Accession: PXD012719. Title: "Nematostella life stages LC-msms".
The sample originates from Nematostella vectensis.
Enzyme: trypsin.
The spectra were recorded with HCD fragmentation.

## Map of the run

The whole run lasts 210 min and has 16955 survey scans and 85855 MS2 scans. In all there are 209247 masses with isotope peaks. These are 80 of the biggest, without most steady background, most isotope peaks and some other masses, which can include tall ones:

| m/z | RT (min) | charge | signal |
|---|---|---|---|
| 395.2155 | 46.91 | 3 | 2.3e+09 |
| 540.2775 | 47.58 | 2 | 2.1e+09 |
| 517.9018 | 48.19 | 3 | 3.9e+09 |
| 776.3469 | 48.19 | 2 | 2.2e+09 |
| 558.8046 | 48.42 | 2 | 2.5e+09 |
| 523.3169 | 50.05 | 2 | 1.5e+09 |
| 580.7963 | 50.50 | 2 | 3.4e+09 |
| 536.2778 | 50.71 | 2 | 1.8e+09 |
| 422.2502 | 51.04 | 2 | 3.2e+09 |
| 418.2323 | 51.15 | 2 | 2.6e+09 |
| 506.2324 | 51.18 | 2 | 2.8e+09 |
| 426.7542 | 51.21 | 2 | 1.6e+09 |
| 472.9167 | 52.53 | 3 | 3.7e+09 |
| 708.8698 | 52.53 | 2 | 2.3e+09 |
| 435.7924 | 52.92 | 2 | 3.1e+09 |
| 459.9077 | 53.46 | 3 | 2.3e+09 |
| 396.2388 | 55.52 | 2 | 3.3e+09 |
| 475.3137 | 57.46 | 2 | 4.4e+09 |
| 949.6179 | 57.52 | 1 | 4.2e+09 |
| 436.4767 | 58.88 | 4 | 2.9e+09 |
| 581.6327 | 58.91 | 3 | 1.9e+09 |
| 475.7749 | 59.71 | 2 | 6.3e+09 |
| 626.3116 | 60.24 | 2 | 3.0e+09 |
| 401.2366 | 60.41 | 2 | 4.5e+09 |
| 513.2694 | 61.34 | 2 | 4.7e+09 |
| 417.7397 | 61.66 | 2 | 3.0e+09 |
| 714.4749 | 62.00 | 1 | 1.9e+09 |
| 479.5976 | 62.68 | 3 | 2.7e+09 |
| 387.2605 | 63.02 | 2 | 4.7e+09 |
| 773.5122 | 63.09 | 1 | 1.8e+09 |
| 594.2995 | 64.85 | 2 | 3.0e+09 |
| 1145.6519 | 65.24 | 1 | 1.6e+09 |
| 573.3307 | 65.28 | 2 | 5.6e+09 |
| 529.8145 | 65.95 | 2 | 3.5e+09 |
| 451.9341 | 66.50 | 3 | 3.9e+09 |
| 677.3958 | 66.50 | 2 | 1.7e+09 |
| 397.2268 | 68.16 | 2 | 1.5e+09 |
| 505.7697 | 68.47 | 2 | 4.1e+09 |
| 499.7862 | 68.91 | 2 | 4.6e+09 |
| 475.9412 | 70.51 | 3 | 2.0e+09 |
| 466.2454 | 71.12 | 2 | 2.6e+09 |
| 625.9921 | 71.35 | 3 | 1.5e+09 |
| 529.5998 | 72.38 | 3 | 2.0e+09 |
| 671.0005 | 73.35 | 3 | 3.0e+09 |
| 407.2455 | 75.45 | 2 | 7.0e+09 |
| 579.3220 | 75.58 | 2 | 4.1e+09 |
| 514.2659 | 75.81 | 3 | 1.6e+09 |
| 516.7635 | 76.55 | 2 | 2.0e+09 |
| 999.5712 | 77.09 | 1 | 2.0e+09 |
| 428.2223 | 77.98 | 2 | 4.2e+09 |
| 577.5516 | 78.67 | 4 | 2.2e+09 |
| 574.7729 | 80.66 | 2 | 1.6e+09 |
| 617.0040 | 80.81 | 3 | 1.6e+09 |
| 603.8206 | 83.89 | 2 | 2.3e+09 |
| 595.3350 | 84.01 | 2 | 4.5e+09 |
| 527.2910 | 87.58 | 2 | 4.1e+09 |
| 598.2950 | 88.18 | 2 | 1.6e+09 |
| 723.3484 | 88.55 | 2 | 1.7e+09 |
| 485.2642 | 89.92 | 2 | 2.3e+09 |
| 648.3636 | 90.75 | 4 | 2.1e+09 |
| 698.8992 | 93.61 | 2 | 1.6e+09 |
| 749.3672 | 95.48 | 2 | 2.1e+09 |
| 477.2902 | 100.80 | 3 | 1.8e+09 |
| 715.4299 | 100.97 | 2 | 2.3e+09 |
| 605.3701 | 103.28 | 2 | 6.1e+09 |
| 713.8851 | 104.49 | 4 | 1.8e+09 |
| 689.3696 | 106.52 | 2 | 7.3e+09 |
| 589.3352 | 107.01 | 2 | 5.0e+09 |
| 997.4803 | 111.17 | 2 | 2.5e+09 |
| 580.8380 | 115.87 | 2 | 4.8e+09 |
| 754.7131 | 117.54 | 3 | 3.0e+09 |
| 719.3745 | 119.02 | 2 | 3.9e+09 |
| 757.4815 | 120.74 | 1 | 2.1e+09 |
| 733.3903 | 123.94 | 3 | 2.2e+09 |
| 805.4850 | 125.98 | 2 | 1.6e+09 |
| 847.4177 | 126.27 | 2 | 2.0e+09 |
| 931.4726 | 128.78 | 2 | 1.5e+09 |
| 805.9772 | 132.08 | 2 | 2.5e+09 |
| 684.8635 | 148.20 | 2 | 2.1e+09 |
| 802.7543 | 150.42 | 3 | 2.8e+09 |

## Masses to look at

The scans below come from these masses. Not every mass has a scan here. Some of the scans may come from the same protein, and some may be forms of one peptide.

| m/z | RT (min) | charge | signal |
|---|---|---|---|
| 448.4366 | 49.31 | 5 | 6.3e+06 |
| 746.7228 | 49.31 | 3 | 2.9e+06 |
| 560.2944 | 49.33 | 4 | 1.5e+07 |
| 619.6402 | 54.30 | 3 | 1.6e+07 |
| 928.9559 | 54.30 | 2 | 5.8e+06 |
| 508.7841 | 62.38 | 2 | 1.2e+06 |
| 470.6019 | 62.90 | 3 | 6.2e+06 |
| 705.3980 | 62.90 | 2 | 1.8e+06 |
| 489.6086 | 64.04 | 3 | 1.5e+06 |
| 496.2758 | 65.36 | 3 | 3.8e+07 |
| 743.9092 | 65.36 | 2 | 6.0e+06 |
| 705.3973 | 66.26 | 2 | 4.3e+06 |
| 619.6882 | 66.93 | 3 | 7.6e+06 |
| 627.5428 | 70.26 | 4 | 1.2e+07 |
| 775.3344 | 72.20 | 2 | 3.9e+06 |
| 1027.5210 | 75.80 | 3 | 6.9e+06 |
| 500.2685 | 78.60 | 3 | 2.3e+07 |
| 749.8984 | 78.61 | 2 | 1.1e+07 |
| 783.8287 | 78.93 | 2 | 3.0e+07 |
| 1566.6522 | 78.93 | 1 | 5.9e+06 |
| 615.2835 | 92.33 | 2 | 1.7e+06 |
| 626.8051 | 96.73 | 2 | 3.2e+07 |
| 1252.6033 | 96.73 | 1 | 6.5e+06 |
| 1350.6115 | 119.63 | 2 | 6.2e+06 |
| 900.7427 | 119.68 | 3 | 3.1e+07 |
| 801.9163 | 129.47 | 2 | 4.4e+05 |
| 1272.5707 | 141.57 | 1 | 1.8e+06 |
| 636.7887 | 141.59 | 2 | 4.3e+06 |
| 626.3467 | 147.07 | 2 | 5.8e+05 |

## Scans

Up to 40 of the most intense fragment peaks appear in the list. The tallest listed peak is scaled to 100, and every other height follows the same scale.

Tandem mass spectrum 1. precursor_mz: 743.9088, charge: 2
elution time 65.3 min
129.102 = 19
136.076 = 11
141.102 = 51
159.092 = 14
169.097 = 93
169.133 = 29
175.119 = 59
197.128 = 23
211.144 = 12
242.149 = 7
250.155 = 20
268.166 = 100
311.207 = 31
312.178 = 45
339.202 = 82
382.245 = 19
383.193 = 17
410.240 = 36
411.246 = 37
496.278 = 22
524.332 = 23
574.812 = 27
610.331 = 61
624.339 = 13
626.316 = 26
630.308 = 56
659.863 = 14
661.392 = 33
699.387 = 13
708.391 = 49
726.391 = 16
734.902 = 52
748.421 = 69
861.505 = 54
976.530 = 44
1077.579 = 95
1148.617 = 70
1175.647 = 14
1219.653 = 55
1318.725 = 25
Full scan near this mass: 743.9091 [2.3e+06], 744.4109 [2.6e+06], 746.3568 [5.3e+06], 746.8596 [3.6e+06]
Best hit: APVAATDISHLVHR (99%)
Source protein: Nuclear autoantigenic sperm protein (NEMVEDRAFT_v1g245662, A7SJG6)
What each peak is: 141.102 [a2], 169.097 [b2], 169.133 [int. PV-CO], 175.119 [y1], 197.128 [int. PV], 242.149 [int. VAA], 250.155 [b3-H2O], 268.166 [b3], 311.207 [a4], 312.178 [y2], 339.202 [b4], 382.245 [a5], 410.240 [b5], 411.246 [y3], 524.332 [y4], 574.812 [y10^2], 610.331 [y11^2], 626.316 [b7], 659.863 [y12^2], 661.392 [y5], 699.387 [y13-H2O^2], 708.391 [y13^2], 734.902 [p-H2O^2], 748.421 [y6], 861.505 [y7], 976.530 [y8], 1077.579 [y9], 1148.617 [y10], 1175.647 [b12], 1219.653 [y11], 1318.725 [y12]

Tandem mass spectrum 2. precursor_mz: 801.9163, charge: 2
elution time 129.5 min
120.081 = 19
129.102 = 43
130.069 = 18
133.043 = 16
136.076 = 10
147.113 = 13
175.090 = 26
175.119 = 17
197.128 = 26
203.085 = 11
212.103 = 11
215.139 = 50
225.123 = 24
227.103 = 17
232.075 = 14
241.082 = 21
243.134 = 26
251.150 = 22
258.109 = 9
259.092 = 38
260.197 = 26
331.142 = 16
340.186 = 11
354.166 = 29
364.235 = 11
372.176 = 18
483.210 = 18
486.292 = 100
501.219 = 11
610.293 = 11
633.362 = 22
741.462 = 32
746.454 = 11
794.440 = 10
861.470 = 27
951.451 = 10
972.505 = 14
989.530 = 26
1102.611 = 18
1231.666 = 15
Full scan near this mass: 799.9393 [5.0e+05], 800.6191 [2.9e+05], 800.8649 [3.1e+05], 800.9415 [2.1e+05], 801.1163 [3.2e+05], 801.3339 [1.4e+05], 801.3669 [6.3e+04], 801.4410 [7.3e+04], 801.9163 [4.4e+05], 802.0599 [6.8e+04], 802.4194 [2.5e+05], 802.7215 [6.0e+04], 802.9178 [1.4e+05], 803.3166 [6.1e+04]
Best hit: ELEELQDLFPEIK (99%)
Source protein: Nuclear autoantigenic sperm protein (NEMVEDRAFT_v1g245662, A7SJG6)
What each peak is: 120.081 [Imm-F], 129.102 [y1-H2O], 147.113 [y1], 215.139 [a2], 225.123 [b2-H2O], 227.103 [int. PE], 241.082 [int. EE-H2O], 243.134 [b2], 259.092 [int. EE], 260.197 [y2], 340.186 [int. PEI], 354.166 [b3-H2O], 372.176 [b3], 483.210 [b4-H2O], 486.292 [y4], 501.219 [b4], 633.362 [y5], 861.470 [y7], 972.505 [y8-NH3], 989.530 [y8], 1102.611 [y9], 1231.666 [y10]

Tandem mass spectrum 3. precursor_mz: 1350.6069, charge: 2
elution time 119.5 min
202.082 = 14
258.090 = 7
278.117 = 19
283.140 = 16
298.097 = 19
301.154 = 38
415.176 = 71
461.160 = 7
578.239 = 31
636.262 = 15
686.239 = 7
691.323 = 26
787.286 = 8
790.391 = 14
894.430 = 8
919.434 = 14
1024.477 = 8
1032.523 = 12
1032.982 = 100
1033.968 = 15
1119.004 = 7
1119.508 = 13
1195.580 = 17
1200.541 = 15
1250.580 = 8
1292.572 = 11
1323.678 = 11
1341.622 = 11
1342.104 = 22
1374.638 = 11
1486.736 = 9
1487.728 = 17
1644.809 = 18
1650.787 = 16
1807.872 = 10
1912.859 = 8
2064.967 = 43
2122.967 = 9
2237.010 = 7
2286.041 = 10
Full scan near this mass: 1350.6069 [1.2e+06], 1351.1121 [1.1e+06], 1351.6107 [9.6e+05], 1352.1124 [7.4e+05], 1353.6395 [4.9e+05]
Best hit: NSVYGDPC(+57.02)YGTYKYIEVLYHC(+57.02)V (99%)
Source protein: a variant or close relative of SUEL-type lectin domain-containing protein (NEMVEDRAFT_v1g111951, A7SB49)
What each peak is: 202.082 [b2], 258.090 [int. PC(+57.02)], 278.117 [y2], 283.140 [b3-H2O], 298.097 [int. HC(+57.02)], 301.154 [b3], 415.176 [y3], 461.160 [int. YHC(+57.02)], 578.239 [y4], 636.262 [b6], 691.323 [y5], 790.391 [y6], 919.434 [y7], 1024.477 [y16-NH3^2], 1032.523 [y8], 1032.982 [y16^2], 1119.004 [y18^2], 1119.508 [y18^2 isotope], 1195.580 [y9], 1200.541 [y19^2], 1323.678 [y10], 1342.104 [p-NH3^2], 1486.736 [y11], 1644.809 [y13], 1807.872 [y14], 2064.967 [y16], 2122.967 [b18], 2237.010 [y18], 2286.041 [b19]

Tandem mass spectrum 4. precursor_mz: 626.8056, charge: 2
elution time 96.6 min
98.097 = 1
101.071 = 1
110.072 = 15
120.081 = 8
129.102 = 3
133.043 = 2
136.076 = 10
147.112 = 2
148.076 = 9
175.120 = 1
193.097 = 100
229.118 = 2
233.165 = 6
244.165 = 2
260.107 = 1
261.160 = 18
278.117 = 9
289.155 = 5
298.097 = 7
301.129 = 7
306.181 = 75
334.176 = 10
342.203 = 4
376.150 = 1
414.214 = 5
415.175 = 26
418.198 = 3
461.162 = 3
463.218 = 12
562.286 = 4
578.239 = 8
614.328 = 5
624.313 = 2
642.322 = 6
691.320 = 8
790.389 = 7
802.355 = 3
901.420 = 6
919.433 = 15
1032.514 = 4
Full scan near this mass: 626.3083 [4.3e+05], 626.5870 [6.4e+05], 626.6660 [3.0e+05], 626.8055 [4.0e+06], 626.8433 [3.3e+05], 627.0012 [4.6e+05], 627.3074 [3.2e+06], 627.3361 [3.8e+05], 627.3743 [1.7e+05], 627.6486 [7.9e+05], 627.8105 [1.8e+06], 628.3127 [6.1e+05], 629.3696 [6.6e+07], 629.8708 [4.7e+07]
Relative to scan 3, this peptide measures about 1447.60 Da lighter. The peaks in common include that scan's y2, y3, y4, y5, y6, y7 and y8.
Best hit: (+57.02)-YIEVLYHC(+57.02)V (85%) or something else (15%)
Source protein: a variant or close relative of SUEL-type lectin domain-containing protein (NEMVEDRAFT_v1g111951, A7SB49)
What each peak is: 110.072 [Imm-H], 133.043 [Imm-C(cam)], 136.076 [Imm-Y], 193.097 [a1], 229.118 [int. EV], 260.107 [y2-H2O], 278.117 [y2], 298.097 [int. HC(+57.02)], 301.129 [int. YH], 306.181 [a2], 334.176 [b2], 342.203 [int. IEV], 414.214 [int. LYH], 415.175 [y3], 461.162 [int. YHC(+57.02)], 463.218 [b3], 562.286 [b4], 578.239 [y4], 691.320 [y5], 790.389 [y6], 901.420 [y7-H2O], 919.433 [y7], 1032.514 [y8]

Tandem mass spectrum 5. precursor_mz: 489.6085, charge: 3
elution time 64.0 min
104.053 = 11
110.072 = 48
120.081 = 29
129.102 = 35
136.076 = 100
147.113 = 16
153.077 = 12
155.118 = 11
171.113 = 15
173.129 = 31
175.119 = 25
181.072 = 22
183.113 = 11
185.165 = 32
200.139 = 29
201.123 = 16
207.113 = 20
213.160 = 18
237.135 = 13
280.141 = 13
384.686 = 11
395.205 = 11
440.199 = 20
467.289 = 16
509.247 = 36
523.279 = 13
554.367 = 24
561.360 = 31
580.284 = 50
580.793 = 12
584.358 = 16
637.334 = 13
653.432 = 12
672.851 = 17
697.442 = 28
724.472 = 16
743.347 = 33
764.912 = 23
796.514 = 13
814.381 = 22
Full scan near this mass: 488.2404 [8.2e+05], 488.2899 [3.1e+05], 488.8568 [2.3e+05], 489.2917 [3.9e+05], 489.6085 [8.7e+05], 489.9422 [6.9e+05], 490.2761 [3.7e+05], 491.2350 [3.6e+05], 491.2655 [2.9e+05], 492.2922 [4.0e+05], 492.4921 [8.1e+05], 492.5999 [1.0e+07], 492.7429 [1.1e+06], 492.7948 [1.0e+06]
Best hit: GK(+57.02)VIVVAYANYGR (50%) or (+57.02)-GKVIVVAYANYGR (15%) or something else (35%)
Same sequence; the site is what is uncertain.
Source protein: SUEL-type lectin domain-containing protein (NEMVEDRAFT_v1g111951, A7SB49), if the peptide is right
What each peak is for the first candidate: 136.076 [Imm-Y], 175.119 [y1], 395.205 [y3], 509.247 [y4], 554.367 [b5], 580.284 [y5], 653.432 [b6], 724.472 [b7], 743.347 [y6], 814.381 [y7]

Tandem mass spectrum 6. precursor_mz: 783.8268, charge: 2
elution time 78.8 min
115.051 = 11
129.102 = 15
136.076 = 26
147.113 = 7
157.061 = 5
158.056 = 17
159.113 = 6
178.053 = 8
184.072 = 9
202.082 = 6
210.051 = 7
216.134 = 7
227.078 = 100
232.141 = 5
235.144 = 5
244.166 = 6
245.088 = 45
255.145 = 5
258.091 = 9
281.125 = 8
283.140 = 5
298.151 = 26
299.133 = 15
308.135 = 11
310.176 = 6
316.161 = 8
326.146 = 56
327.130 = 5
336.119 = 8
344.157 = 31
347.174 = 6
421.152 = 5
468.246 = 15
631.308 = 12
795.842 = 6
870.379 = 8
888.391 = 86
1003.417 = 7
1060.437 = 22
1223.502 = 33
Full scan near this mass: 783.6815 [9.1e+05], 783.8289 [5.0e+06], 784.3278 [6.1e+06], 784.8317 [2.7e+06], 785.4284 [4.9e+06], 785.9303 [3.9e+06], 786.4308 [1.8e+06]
Best hit: (+43.01)-NSVYGDPC(+57.02)YGTYK (90%)
Source protein: SUEL-type lectin domain-containing protein (NEMVEDRAFT_v1g111951, A7SB49)
What each peak is: 129.102 [y1-H2O], 136.076 [Imm-Y], 147.113 [y1], 158.056 [b1], 227.078 [b2-H2O], 245.088 [b2], 258.091 [int. PC(+57.02)], 310.176 [y2], 316.161 [a3], 326.146 [b3-H2O], 327.130 [b3-NH3], 336.119 [int. YGD], 344.157 [b3], 421.152 [int. PC(+57.02)Y], 468.246 [y4], 631.308 [y5], 870.379 [y7-H2O], 888.391 [y7], 1003.417 [y8], 1060.437 [y9], 1223.502 [y10]

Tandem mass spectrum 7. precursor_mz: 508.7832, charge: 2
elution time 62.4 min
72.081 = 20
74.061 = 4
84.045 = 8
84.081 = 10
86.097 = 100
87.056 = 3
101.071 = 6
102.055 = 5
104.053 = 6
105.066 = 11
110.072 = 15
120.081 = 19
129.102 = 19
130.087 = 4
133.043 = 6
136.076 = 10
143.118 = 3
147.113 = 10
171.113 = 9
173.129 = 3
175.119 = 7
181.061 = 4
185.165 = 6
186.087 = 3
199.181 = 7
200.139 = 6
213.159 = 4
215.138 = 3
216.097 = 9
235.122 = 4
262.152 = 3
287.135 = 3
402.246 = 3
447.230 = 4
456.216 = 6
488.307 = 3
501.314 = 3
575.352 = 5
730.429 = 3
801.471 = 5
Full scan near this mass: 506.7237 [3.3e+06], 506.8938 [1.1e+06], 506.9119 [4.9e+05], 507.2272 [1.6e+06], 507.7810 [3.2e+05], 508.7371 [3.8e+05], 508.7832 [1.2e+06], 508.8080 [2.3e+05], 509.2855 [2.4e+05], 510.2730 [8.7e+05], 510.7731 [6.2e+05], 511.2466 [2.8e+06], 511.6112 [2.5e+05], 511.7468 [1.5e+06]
Best hit: SQALEVLEK (55%) or something else (45%)
Source protein: Nuclear autoantigenic sperm protein (NEMVEDRAFT_v1g245662, A7SJG6), if the peptide is right
What each peak is: 72.081 [Imm-V], 84.045 [Imm-E-H2O], 84.081 [Imm-K-NH3], 86.097 [Imm-L/I], 101.071 [Imm-Q], 102.055 [Imm-E], 129.102 [y1-H2O], 130.087 [y1-NH3], 147.113 [y1], 185.165 [int. VL-CO], 213.159 [int. VL], 216.097 [b2], 287.135 [b3], 488.307 [y4], 730.429 [y6], 801.471 [y7]

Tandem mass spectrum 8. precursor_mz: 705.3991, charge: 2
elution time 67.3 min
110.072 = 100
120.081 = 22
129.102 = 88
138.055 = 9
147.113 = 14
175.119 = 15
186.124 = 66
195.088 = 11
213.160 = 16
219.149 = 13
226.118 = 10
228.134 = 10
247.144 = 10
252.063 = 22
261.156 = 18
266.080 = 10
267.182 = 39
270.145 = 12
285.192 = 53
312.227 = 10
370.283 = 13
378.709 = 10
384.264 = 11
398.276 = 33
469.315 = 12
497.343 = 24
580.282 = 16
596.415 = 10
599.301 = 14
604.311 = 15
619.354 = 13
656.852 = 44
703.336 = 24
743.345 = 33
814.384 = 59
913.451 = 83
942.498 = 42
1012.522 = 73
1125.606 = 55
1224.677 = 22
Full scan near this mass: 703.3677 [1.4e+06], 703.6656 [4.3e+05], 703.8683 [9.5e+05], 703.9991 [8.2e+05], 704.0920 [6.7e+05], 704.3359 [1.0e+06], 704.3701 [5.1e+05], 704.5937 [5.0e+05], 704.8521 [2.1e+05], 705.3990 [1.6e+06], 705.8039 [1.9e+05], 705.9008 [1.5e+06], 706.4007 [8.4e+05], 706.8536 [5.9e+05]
Best hit: GKVIVVAYANYGR (99%)
Source protein: SUEL-type lectin domain-containing protein (NEMVEDRAFT_v1g111951, A7SB49)
What each peak is: 175.119 [y1], 186.124 [b2], 213.160 [int. VI], 267.182 [b3-H2O], 285.192 [b3], 312.227 [int. VIV], 370.283 [a4], 398.276 [b4], 497.343 [b5], 580.282 [y5], 596.415 [b6], 743.345 [y6], 814.384 [y7], 913.451 [y8], 1012.522 [y9], 1125.606 [y10], 1224.677 [y11]

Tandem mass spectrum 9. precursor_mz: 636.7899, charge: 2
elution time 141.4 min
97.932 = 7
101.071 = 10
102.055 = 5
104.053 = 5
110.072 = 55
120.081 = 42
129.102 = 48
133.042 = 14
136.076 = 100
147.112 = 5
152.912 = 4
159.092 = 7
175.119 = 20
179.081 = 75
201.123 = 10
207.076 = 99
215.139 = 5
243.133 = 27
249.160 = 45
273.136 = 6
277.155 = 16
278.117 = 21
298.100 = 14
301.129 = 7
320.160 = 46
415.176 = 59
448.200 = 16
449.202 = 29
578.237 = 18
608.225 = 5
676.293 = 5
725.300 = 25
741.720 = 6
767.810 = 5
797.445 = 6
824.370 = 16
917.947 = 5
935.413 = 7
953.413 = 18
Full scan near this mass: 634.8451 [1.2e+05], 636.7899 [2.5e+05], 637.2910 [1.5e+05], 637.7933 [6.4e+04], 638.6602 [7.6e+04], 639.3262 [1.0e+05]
Best hit: (+43.01)-YIEVFYHC(+57.02)V (90%)
Source protein: SUEL-type lectin domain-containing protein (NEMVEDRAFT_v1g111951, A7SB49)
What each peak is: 102.055 [Imm-E], 110.072 [Imm-H], 120.081 [Imm-F], 133.042 [Imm-C(cam)], 136.076 [Imm-Y], 179.081 [a1], 207.076 [b1], 215.139 [int. IE-CO], 243.133 [int. IE], 273.136 [int. YH-CO], 278.117 [y2], 301.129 [int. YH], 320.160 [b2], 415.176 [y3], 448.200 [int. FYH], 449.202 [b3], 578.237 [y4], 608.225 [int. FYHC(+57.02)], 725.300 [y5], 824.370 [y6], 935.413 [y7-H2O], 953.413 [y7]

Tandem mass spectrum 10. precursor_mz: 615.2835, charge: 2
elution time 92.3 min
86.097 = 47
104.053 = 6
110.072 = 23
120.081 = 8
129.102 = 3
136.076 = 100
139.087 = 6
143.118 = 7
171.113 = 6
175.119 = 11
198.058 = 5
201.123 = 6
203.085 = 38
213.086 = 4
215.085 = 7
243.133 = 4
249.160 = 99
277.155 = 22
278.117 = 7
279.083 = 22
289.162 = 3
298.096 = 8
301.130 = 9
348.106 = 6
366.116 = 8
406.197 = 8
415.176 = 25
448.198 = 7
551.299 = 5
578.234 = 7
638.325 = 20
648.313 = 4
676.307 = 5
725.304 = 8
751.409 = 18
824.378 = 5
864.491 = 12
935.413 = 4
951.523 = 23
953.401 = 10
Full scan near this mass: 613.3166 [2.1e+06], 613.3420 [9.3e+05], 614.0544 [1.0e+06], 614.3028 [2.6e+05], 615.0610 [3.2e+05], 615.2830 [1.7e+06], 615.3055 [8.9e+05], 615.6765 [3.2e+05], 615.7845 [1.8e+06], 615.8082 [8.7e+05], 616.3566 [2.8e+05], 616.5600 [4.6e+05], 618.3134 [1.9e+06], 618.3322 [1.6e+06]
Compared with scan 9, this peptide measures about 43.01 Da lighter. Shared peaks include that scan's y2, y3, y4, y5 and y6. Moved by the same mass: scan 9's b2 to 277.155, b3 to 406.197.
Best hit: YIEVFYHC(+57.02)V (90%)
Source protein: SUEL-type lectin domain-containing protein (NEMVEDRAFT_v1g111951, A7SB49)
What each peak is: 86.097 [Imm-L/I], 110.072 [Imm-H], 120.081 [Imm-F], 136.076 [Imm-Y], 243.133 [int. IE], 249.160 [a2], 277.155 [b2], 278.117 [y2], 298.096 [int. HC(+57.02)], 301.130 [int. YH], 406.197 [b3], 415.176 [y3], 448.198 [int. FYH], 578.234 [y4], 725.304 [y5], 824.378 [y6], 935.413 [y7-H2O]
Looks chimeric with: M(+15.99)MSLLSYVNR, 2+, precursor 615.31. Ions: 175.119 [y1], 279.083 [b2], 289.162 [y2], 366.116 [b3], 638.325 [y5], 751.409 [y6], 864.491 [y7], 951.523 [y8]

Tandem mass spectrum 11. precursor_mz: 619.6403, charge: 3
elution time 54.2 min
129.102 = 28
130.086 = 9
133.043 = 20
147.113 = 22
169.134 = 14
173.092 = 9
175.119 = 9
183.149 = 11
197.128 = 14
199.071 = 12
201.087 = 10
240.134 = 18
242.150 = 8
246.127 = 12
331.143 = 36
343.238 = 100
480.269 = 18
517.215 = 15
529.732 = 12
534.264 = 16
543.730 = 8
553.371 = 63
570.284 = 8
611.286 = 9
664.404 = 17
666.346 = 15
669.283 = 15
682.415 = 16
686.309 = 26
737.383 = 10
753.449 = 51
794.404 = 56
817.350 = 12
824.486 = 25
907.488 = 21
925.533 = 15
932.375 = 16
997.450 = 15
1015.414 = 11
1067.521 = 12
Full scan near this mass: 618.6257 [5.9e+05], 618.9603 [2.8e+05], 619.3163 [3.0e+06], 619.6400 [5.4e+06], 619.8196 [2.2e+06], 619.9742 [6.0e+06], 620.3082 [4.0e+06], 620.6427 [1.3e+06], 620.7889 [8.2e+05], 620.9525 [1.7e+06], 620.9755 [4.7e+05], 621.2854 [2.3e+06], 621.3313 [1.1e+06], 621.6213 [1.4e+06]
Best hit: KQEEGNMDTAAEPIPVK (99%)
Source protein: Nuclear autoantigenic sperm protein (NEMVEDRAFT_v1g245662, A7SJG6)
What each peak is: 129.102 [y1-H2O], 130.086 [y1-NH3], 147.113 [y1], 169.134 [int. PV-CO], 173.092 [int. TA], 197.128 [int. PV], 201.087 [int. AE], 240.134 [b2-NH3], 517.215 [b9^2], 543.730 [b10-H2O^2], 553.371 [y5], 664.404 [y6-H2O], 669.283 [b6-NH3], 682.415 [y6], 686.309 [b6], 753.449 [y7], 817.350 [b7], 824.486 [y8], 925.533 [y9], 932.375 [b8], 1015.414 [b9-H2O]

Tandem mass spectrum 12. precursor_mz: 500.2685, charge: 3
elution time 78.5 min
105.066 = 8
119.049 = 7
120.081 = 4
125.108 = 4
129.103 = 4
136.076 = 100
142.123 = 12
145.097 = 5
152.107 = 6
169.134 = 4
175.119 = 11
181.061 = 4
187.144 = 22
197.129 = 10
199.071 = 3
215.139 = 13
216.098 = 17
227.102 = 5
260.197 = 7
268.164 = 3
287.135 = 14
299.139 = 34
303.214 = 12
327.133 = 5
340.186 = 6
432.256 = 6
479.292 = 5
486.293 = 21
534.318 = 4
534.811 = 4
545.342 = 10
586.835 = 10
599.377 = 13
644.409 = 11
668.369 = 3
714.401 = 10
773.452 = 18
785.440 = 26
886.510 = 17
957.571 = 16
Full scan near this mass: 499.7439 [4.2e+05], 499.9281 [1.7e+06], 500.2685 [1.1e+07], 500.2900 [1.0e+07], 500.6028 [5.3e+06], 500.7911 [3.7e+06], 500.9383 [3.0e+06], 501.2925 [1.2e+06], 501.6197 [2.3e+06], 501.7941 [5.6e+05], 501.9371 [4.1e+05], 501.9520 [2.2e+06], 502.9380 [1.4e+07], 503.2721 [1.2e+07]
Best hit: YYSQALEVLEKR (99%)
Source protein: Nuclear autoantigenic sperm protein (NEMVEDRAFT_v1g245662, A7SJG6)
What each peak is: 136.076 [Imm-Y], 175.119 [y1], 216.098 [int. SQ], 287.135 [int. SQA], 299.139 [a2], 303.214 [y2], 327.133 [b2], 432.256 [y3], 479.292 [y8^2], 534.318 [y9-H2O^2], 534.811 [y9-NH3^2], 545.342 [y4], 586.835 [y10^2], 644.409 [y5], 668.369 [y11^2], 773.452 [y6], 957.571 [y8]

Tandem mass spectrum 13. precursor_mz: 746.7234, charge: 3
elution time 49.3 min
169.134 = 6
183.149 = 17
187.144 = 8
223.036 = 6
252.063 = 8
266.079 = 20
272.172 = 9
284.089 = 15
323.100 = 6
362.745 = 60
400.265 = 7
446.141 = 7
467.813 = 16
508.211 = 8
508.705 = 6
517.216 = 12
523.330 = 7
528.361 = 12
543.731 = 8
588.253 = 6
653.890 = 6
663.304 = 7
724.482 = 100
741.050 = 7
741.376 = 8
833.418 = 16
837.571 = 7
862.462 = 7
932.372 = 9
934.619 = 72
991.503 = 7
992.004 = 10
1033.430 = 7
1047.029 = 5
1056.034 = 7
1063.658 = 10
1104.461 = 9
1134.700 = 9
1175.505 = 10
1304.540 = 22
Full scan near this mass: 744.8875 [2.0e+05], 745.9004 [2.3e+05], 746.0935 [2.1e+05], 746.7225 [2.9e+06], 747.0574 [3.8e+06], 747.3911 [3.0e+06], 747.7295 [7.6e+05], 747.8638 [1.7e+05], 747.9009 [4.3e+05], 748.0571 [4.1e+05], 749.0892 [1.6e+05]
Relative to scan 11, this peptide measures about 381.25 Da heavier. Recurring here: scan 11's b8 and b9^2. Shifted by that mass: scan 11's y1 to 528.361 (y4 here), y5 to 934.619 (y8 here), y6 to 1063.658 (y9 here), y7 to 1134.700 (y10 here).
Best hit: KQEEGNMDTAAEPIPVKKPR (99%)
Source protein: Nuclear autoantigenic sperm protein (NEMVEDRAFT_v1g245662, A7SJG6)
What each peak is: 272.172 [y2], 362.745 [y6^2], 400.265 [y3], 467.813 [y8^2], 508.211 [b9-H2O^2], 508.705 [b9-NH3^2], 517.216 [b9^2], 523.330 [y9-H2O^2], 528.361 [y4], 543.731 [b10-H2O^2], 588.253 [b11^2], 653.890 [y12^2], 724.482 [y6], 741.050 [p-NH3^3], 837.571 [y7], 862.462 [y16^2], 932.372 [b8], 934.619 [y8], 991.503 [y18^2], 992.004 [y18^2 isotope], 1033.430 [b9], 1047.029 [y19-NH3^2], 1063.658 [y9], 1104.461 [b10], 1134.700 [y10], 1175.505 [b11], 1304.540 [b12]

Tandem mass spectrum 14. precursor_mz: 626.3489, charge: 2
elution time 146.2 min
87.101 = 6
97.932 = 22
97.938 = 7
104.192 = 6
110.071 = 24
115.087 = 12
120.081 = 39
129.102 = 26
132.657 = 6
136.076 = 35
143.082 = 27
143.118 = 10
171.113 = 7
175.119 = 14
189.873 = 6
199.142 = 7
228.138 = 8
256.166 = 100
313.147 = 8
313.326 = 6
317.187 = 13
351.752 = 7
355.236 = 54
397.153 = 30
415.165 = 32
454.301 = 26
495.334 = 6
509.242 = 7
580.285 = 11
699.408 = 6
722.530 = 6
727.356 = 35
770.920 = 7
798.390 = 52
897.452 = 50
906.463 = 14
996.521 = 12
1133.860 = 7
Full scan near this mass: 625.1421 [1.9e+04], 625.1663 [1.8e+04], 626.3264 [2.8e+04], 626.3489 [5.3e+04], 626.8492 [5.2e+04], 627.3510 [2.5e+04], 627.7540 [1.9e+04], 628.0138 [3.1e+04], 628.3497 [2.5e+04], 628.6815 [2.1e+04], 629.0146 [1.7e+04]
Best hit: (+43.01)-VIVVAFANYGR (90%)
Source protein: a variant or close relative of SUEL-type lectin domain-containing protein (NEMVEDRAFT_v1g111951, A7SB49)
What each peak is: 115.087 [a1], 120.081 [Imm-F], 136.076 [Imm-Y], 143.082 [b1], 143.118 [int. VA-CO], 171.113 [int. VA], 175.119 [y1], 199.142 [int. VV], 256.166 [b2], 355.236 [b3], 454.301 [b4], 509.242 [y4], 580.285 [y5], 727.356 [y6], 798.390 [y7], 897.452 [y8], 996.521 [y9]

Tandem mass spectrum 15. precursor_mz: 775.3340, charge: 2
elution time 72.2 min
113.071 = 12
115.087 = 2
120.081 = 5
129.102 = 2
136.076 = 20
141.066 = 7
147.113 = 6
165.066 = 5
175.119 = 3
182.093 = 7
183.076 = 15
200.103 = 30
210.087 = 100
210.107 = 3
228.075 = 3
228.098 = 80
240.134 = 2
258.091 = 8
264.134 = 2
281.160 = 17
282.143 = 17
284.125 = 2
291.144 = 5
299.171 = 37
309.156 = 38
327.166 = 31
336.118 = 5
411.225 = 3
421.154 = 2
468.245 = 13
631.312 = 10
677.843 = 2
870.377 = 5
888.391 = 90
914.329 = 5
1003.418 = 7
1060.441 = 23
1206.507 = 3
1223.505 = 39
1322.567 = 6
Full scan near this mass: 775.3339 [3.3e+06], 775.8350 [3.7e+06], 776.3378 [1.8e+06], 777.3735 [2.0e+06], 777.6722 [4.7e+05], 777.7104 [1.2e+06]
Relative to scan 6, this peptide measures about 16.99 Da lighter. Recurring here: that scan's y1, y4, y5, y7, y8, y9 and y10. Shifted by that mass: scan 6's b1 to 141.066, b2 to 228.098, b3 to 327.166.
Best hit: (+26.02)-NSVYGDPC(+57.02)YGTYK (90%)
Source protein: SUEL-type lectin domain-containing protein (NEMVEDRAFT_v1g111951, A7SB49)
What each peak is: 113.071 [a1], 129.102 [y1-H2O], 136.076 [Imm-Y], 141.066 [b1], 147.113 [y1], 200.103 [a2], 210.087 [b2-H2O], 228.098 [b2], 258.091 [int. PC(+57.02)], 299.171 [a3], 309.156 [b3-H2O], 327.166 [b3], 336.118 [int. YGD], 411.225 [y3], 421.154 [int. PC(+57.02)Y], 468.245 [y4], 631.312 [y5], 870.377 [y7-H2O], 888.391 [y7], 1003.418 [y8], 1060.441 [y9], 1223.505 [y10], 1322.567 [y11]

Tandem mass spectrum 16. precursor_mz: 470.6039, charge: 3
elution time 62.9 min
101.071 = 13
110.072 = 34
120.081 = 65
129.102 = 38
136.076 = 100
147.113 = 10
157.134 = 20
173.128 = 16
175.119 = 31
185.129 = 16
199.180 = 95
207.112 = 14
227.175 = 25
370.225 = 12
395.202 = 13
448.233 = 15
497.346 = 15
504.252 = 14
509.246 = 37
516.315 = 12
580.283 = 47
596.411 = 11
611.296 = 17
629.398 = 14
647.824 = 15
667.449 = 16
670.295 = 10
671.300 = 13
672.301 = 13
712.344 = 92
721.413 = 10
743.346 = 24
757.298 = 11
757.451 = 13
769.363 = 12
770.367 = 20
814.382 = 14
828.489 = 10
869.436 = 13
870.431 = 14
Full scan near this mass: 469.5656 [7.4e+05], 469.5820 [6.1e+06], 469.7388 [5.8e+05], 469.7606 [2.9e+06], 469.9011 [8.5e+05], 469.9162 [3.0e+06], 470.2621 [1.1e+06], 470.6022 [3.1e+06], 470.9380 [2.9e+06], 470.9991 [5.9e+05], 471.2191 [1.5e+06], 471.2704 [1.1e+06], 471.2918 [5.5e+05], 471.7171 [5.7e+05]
The same neutral mass as scan 8, in a different charge state, but 4 min earlier. Recurring here: that scan's b5, b6, y1, y5, y6 and y7.
Best hit: GKVIVVAYANYGR (90%)
Source protein: SUEL-type lectin domain-containing protein (NEMVEDRAFT_v1g111951, A7SB49)
What each peak is: 136.076 [Imm-Y], 175.119 [y1], 395.202 [y3], 497.346 [b5], 509.246 [y4], 580.283 [y5], 596.411 [b6], 667.449 [b7], 743.346 [y6], 814.382 [y7]

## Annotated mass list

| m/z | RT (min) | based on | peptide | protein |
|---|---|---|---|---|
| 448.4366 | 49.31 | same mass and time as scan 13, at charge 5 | KQEEGNMDTAAEPIPVKKPR | Nuclear autoantigenic sperm protein (A7SJG6) |
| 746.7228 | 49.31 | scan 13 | KQEEGNMDTAAEPIPVKKPR | Nuclear autoantigenic sperm protein (A7SJG6) |
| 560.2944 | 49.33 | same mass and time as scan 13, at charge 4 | KQEEGNMDTAAEPIPVKKPR | Nuclear autoantigenic sperm protein (A7SJG6) |
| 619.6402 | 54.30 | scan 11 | KQEEGNMDTAAEPIPVK | Nuclear autoantigenic sperm protein (A7SJG6) |
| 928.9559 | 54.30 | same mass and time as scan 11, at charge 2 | KQEEGNMDTAAEPIPVK | Nuclear autoantigenic sperm protein (A7SJG6) |
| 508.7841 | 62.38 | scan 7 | SQALEVLEK (uncertain) | Nuclear autoantigenic sperm protein (A7SJG6), if the peptide is right |
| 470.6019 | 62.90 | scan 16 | GKVIVVAYANYGR | SUEL-type lectin domain-containing protein (A7SB49) |
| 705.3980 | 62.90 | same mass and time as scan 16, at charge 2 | GKVIVVAYANYGR | SUEL-type lectin domain-containing protein (A7SB49) |
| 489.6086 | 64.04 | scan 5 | GK(+57.02)VIVVAYANYGR (uncertain) | SUEL-type lectin domain-containing protein (A7SB49), if the peptide is right |
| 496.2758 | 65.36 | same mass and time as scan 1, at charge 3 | APVAATDISHLVHR | Nuclear autoantigenic sperm protein (A7SJG6) |
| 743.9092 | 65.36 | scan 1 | APVAATDISHLVHR | Nuclear autoantigenic sperm protein (A7SJG6) |
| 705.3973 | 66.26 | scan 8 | GKVIVVAYANYGR | SUEL-type lectin domain-containing protein (A7SB49) |
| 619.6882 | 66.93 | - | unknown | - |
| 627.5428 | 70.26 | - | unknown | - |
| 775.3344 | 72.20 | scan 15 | (+26.02)-NSVYGDPC(+57.02)YGTYK | SUEL-type lectin domain-containing protein (A7SB49) |
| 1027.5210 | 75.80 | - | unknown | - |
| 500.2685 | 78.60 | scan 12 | YYSQALEVLEKR | Nuclear autoantigenic sperm protein (A7SJG6) |
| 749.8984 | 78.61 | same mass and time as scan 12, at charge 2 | YYSQALEVLEKR | Nuclear autoantigenic sperm protein (A7SJG6) |
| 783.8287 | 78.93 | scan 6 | (+43.01)-NSVYGDPC(+57.02)YGTYK | SUEL-type lectin domain-containing protein (A7SB49) |
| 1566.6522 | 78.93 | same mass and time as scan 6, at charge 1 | (+43.01)-NSVYGDPC(+57.02)YGTYK | SUEL-type lectin domain-containing protein (A7SB49) |
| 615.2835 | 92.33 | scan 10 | YIEVFYHC(+57.02)V | SUEL-type lectin domain-containing protein (A7SB49) |
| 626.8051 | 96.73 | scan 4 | (+57.02)-YIEVLYHC(+57.02)V | a variant or close relative of SUEL-type lectin domain-containing protein (A7SB49) |
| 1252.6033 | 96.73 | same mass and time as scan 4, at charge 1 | (+57.02)-YIEVLYHC(+57.02)V | a variant or close relative of SUEL-type lectin domain-containing protein (A7SB49) |
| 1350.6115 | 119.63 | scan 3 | NSVYGDPC(+57.02)YGTYKYIEVLYHC(+57.02)V | a variant or close relative of SUEL-type lectin domain-containing protein (A7SB49) |
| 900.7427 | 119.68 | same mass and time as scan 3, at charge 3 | NSVYGDPC(+57.02)YGTYKYIEVLYHC(+57.02)V | a variant or close relative of SUEL-type lectin domain-containing protein (A7SB49) |
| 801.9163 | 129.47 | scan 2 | ELEELQDLFPEIK | Nuclear autoantigenic sperm protein (A7SJG6) |
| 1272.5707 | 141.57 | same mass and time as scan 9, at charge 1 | (+43.01)-YIEVFYHC(+57.02)V | SUEL-type lectin domain-containing protein (A7SB49) |
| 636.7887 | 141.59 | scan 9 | (+43.01)-YIEVFYHC(+57.02)V | SUEL-type lectin domain-containing protein (A7SB49) |
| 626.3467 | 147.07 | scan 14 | (+43.01)-VIVVAFANYGR | a variant or close relative of SUEL-type lectin domain-containing protein (A7SB49) |

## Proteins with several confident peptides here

- Scans 1, 2, 11, 12 and 13: 5 peptides of Nuclear autoantigenic sperm protein (NEMVEDRAFT_v1g245662, A7SJG6). These scans cover residues 296-307, 340-352, 379-392 and 396-415 of its 449 residues. Scan 7 may belong here too.
- Scans 3, 4, 6, 8, 9, 10, 14, 15 and 16: 6 peptides of SUEL-type lectin domain-containing protein (NEMVEDRAFT_v1g111951, A7SB49) or of its close relatives. Scan 5 may belong here too.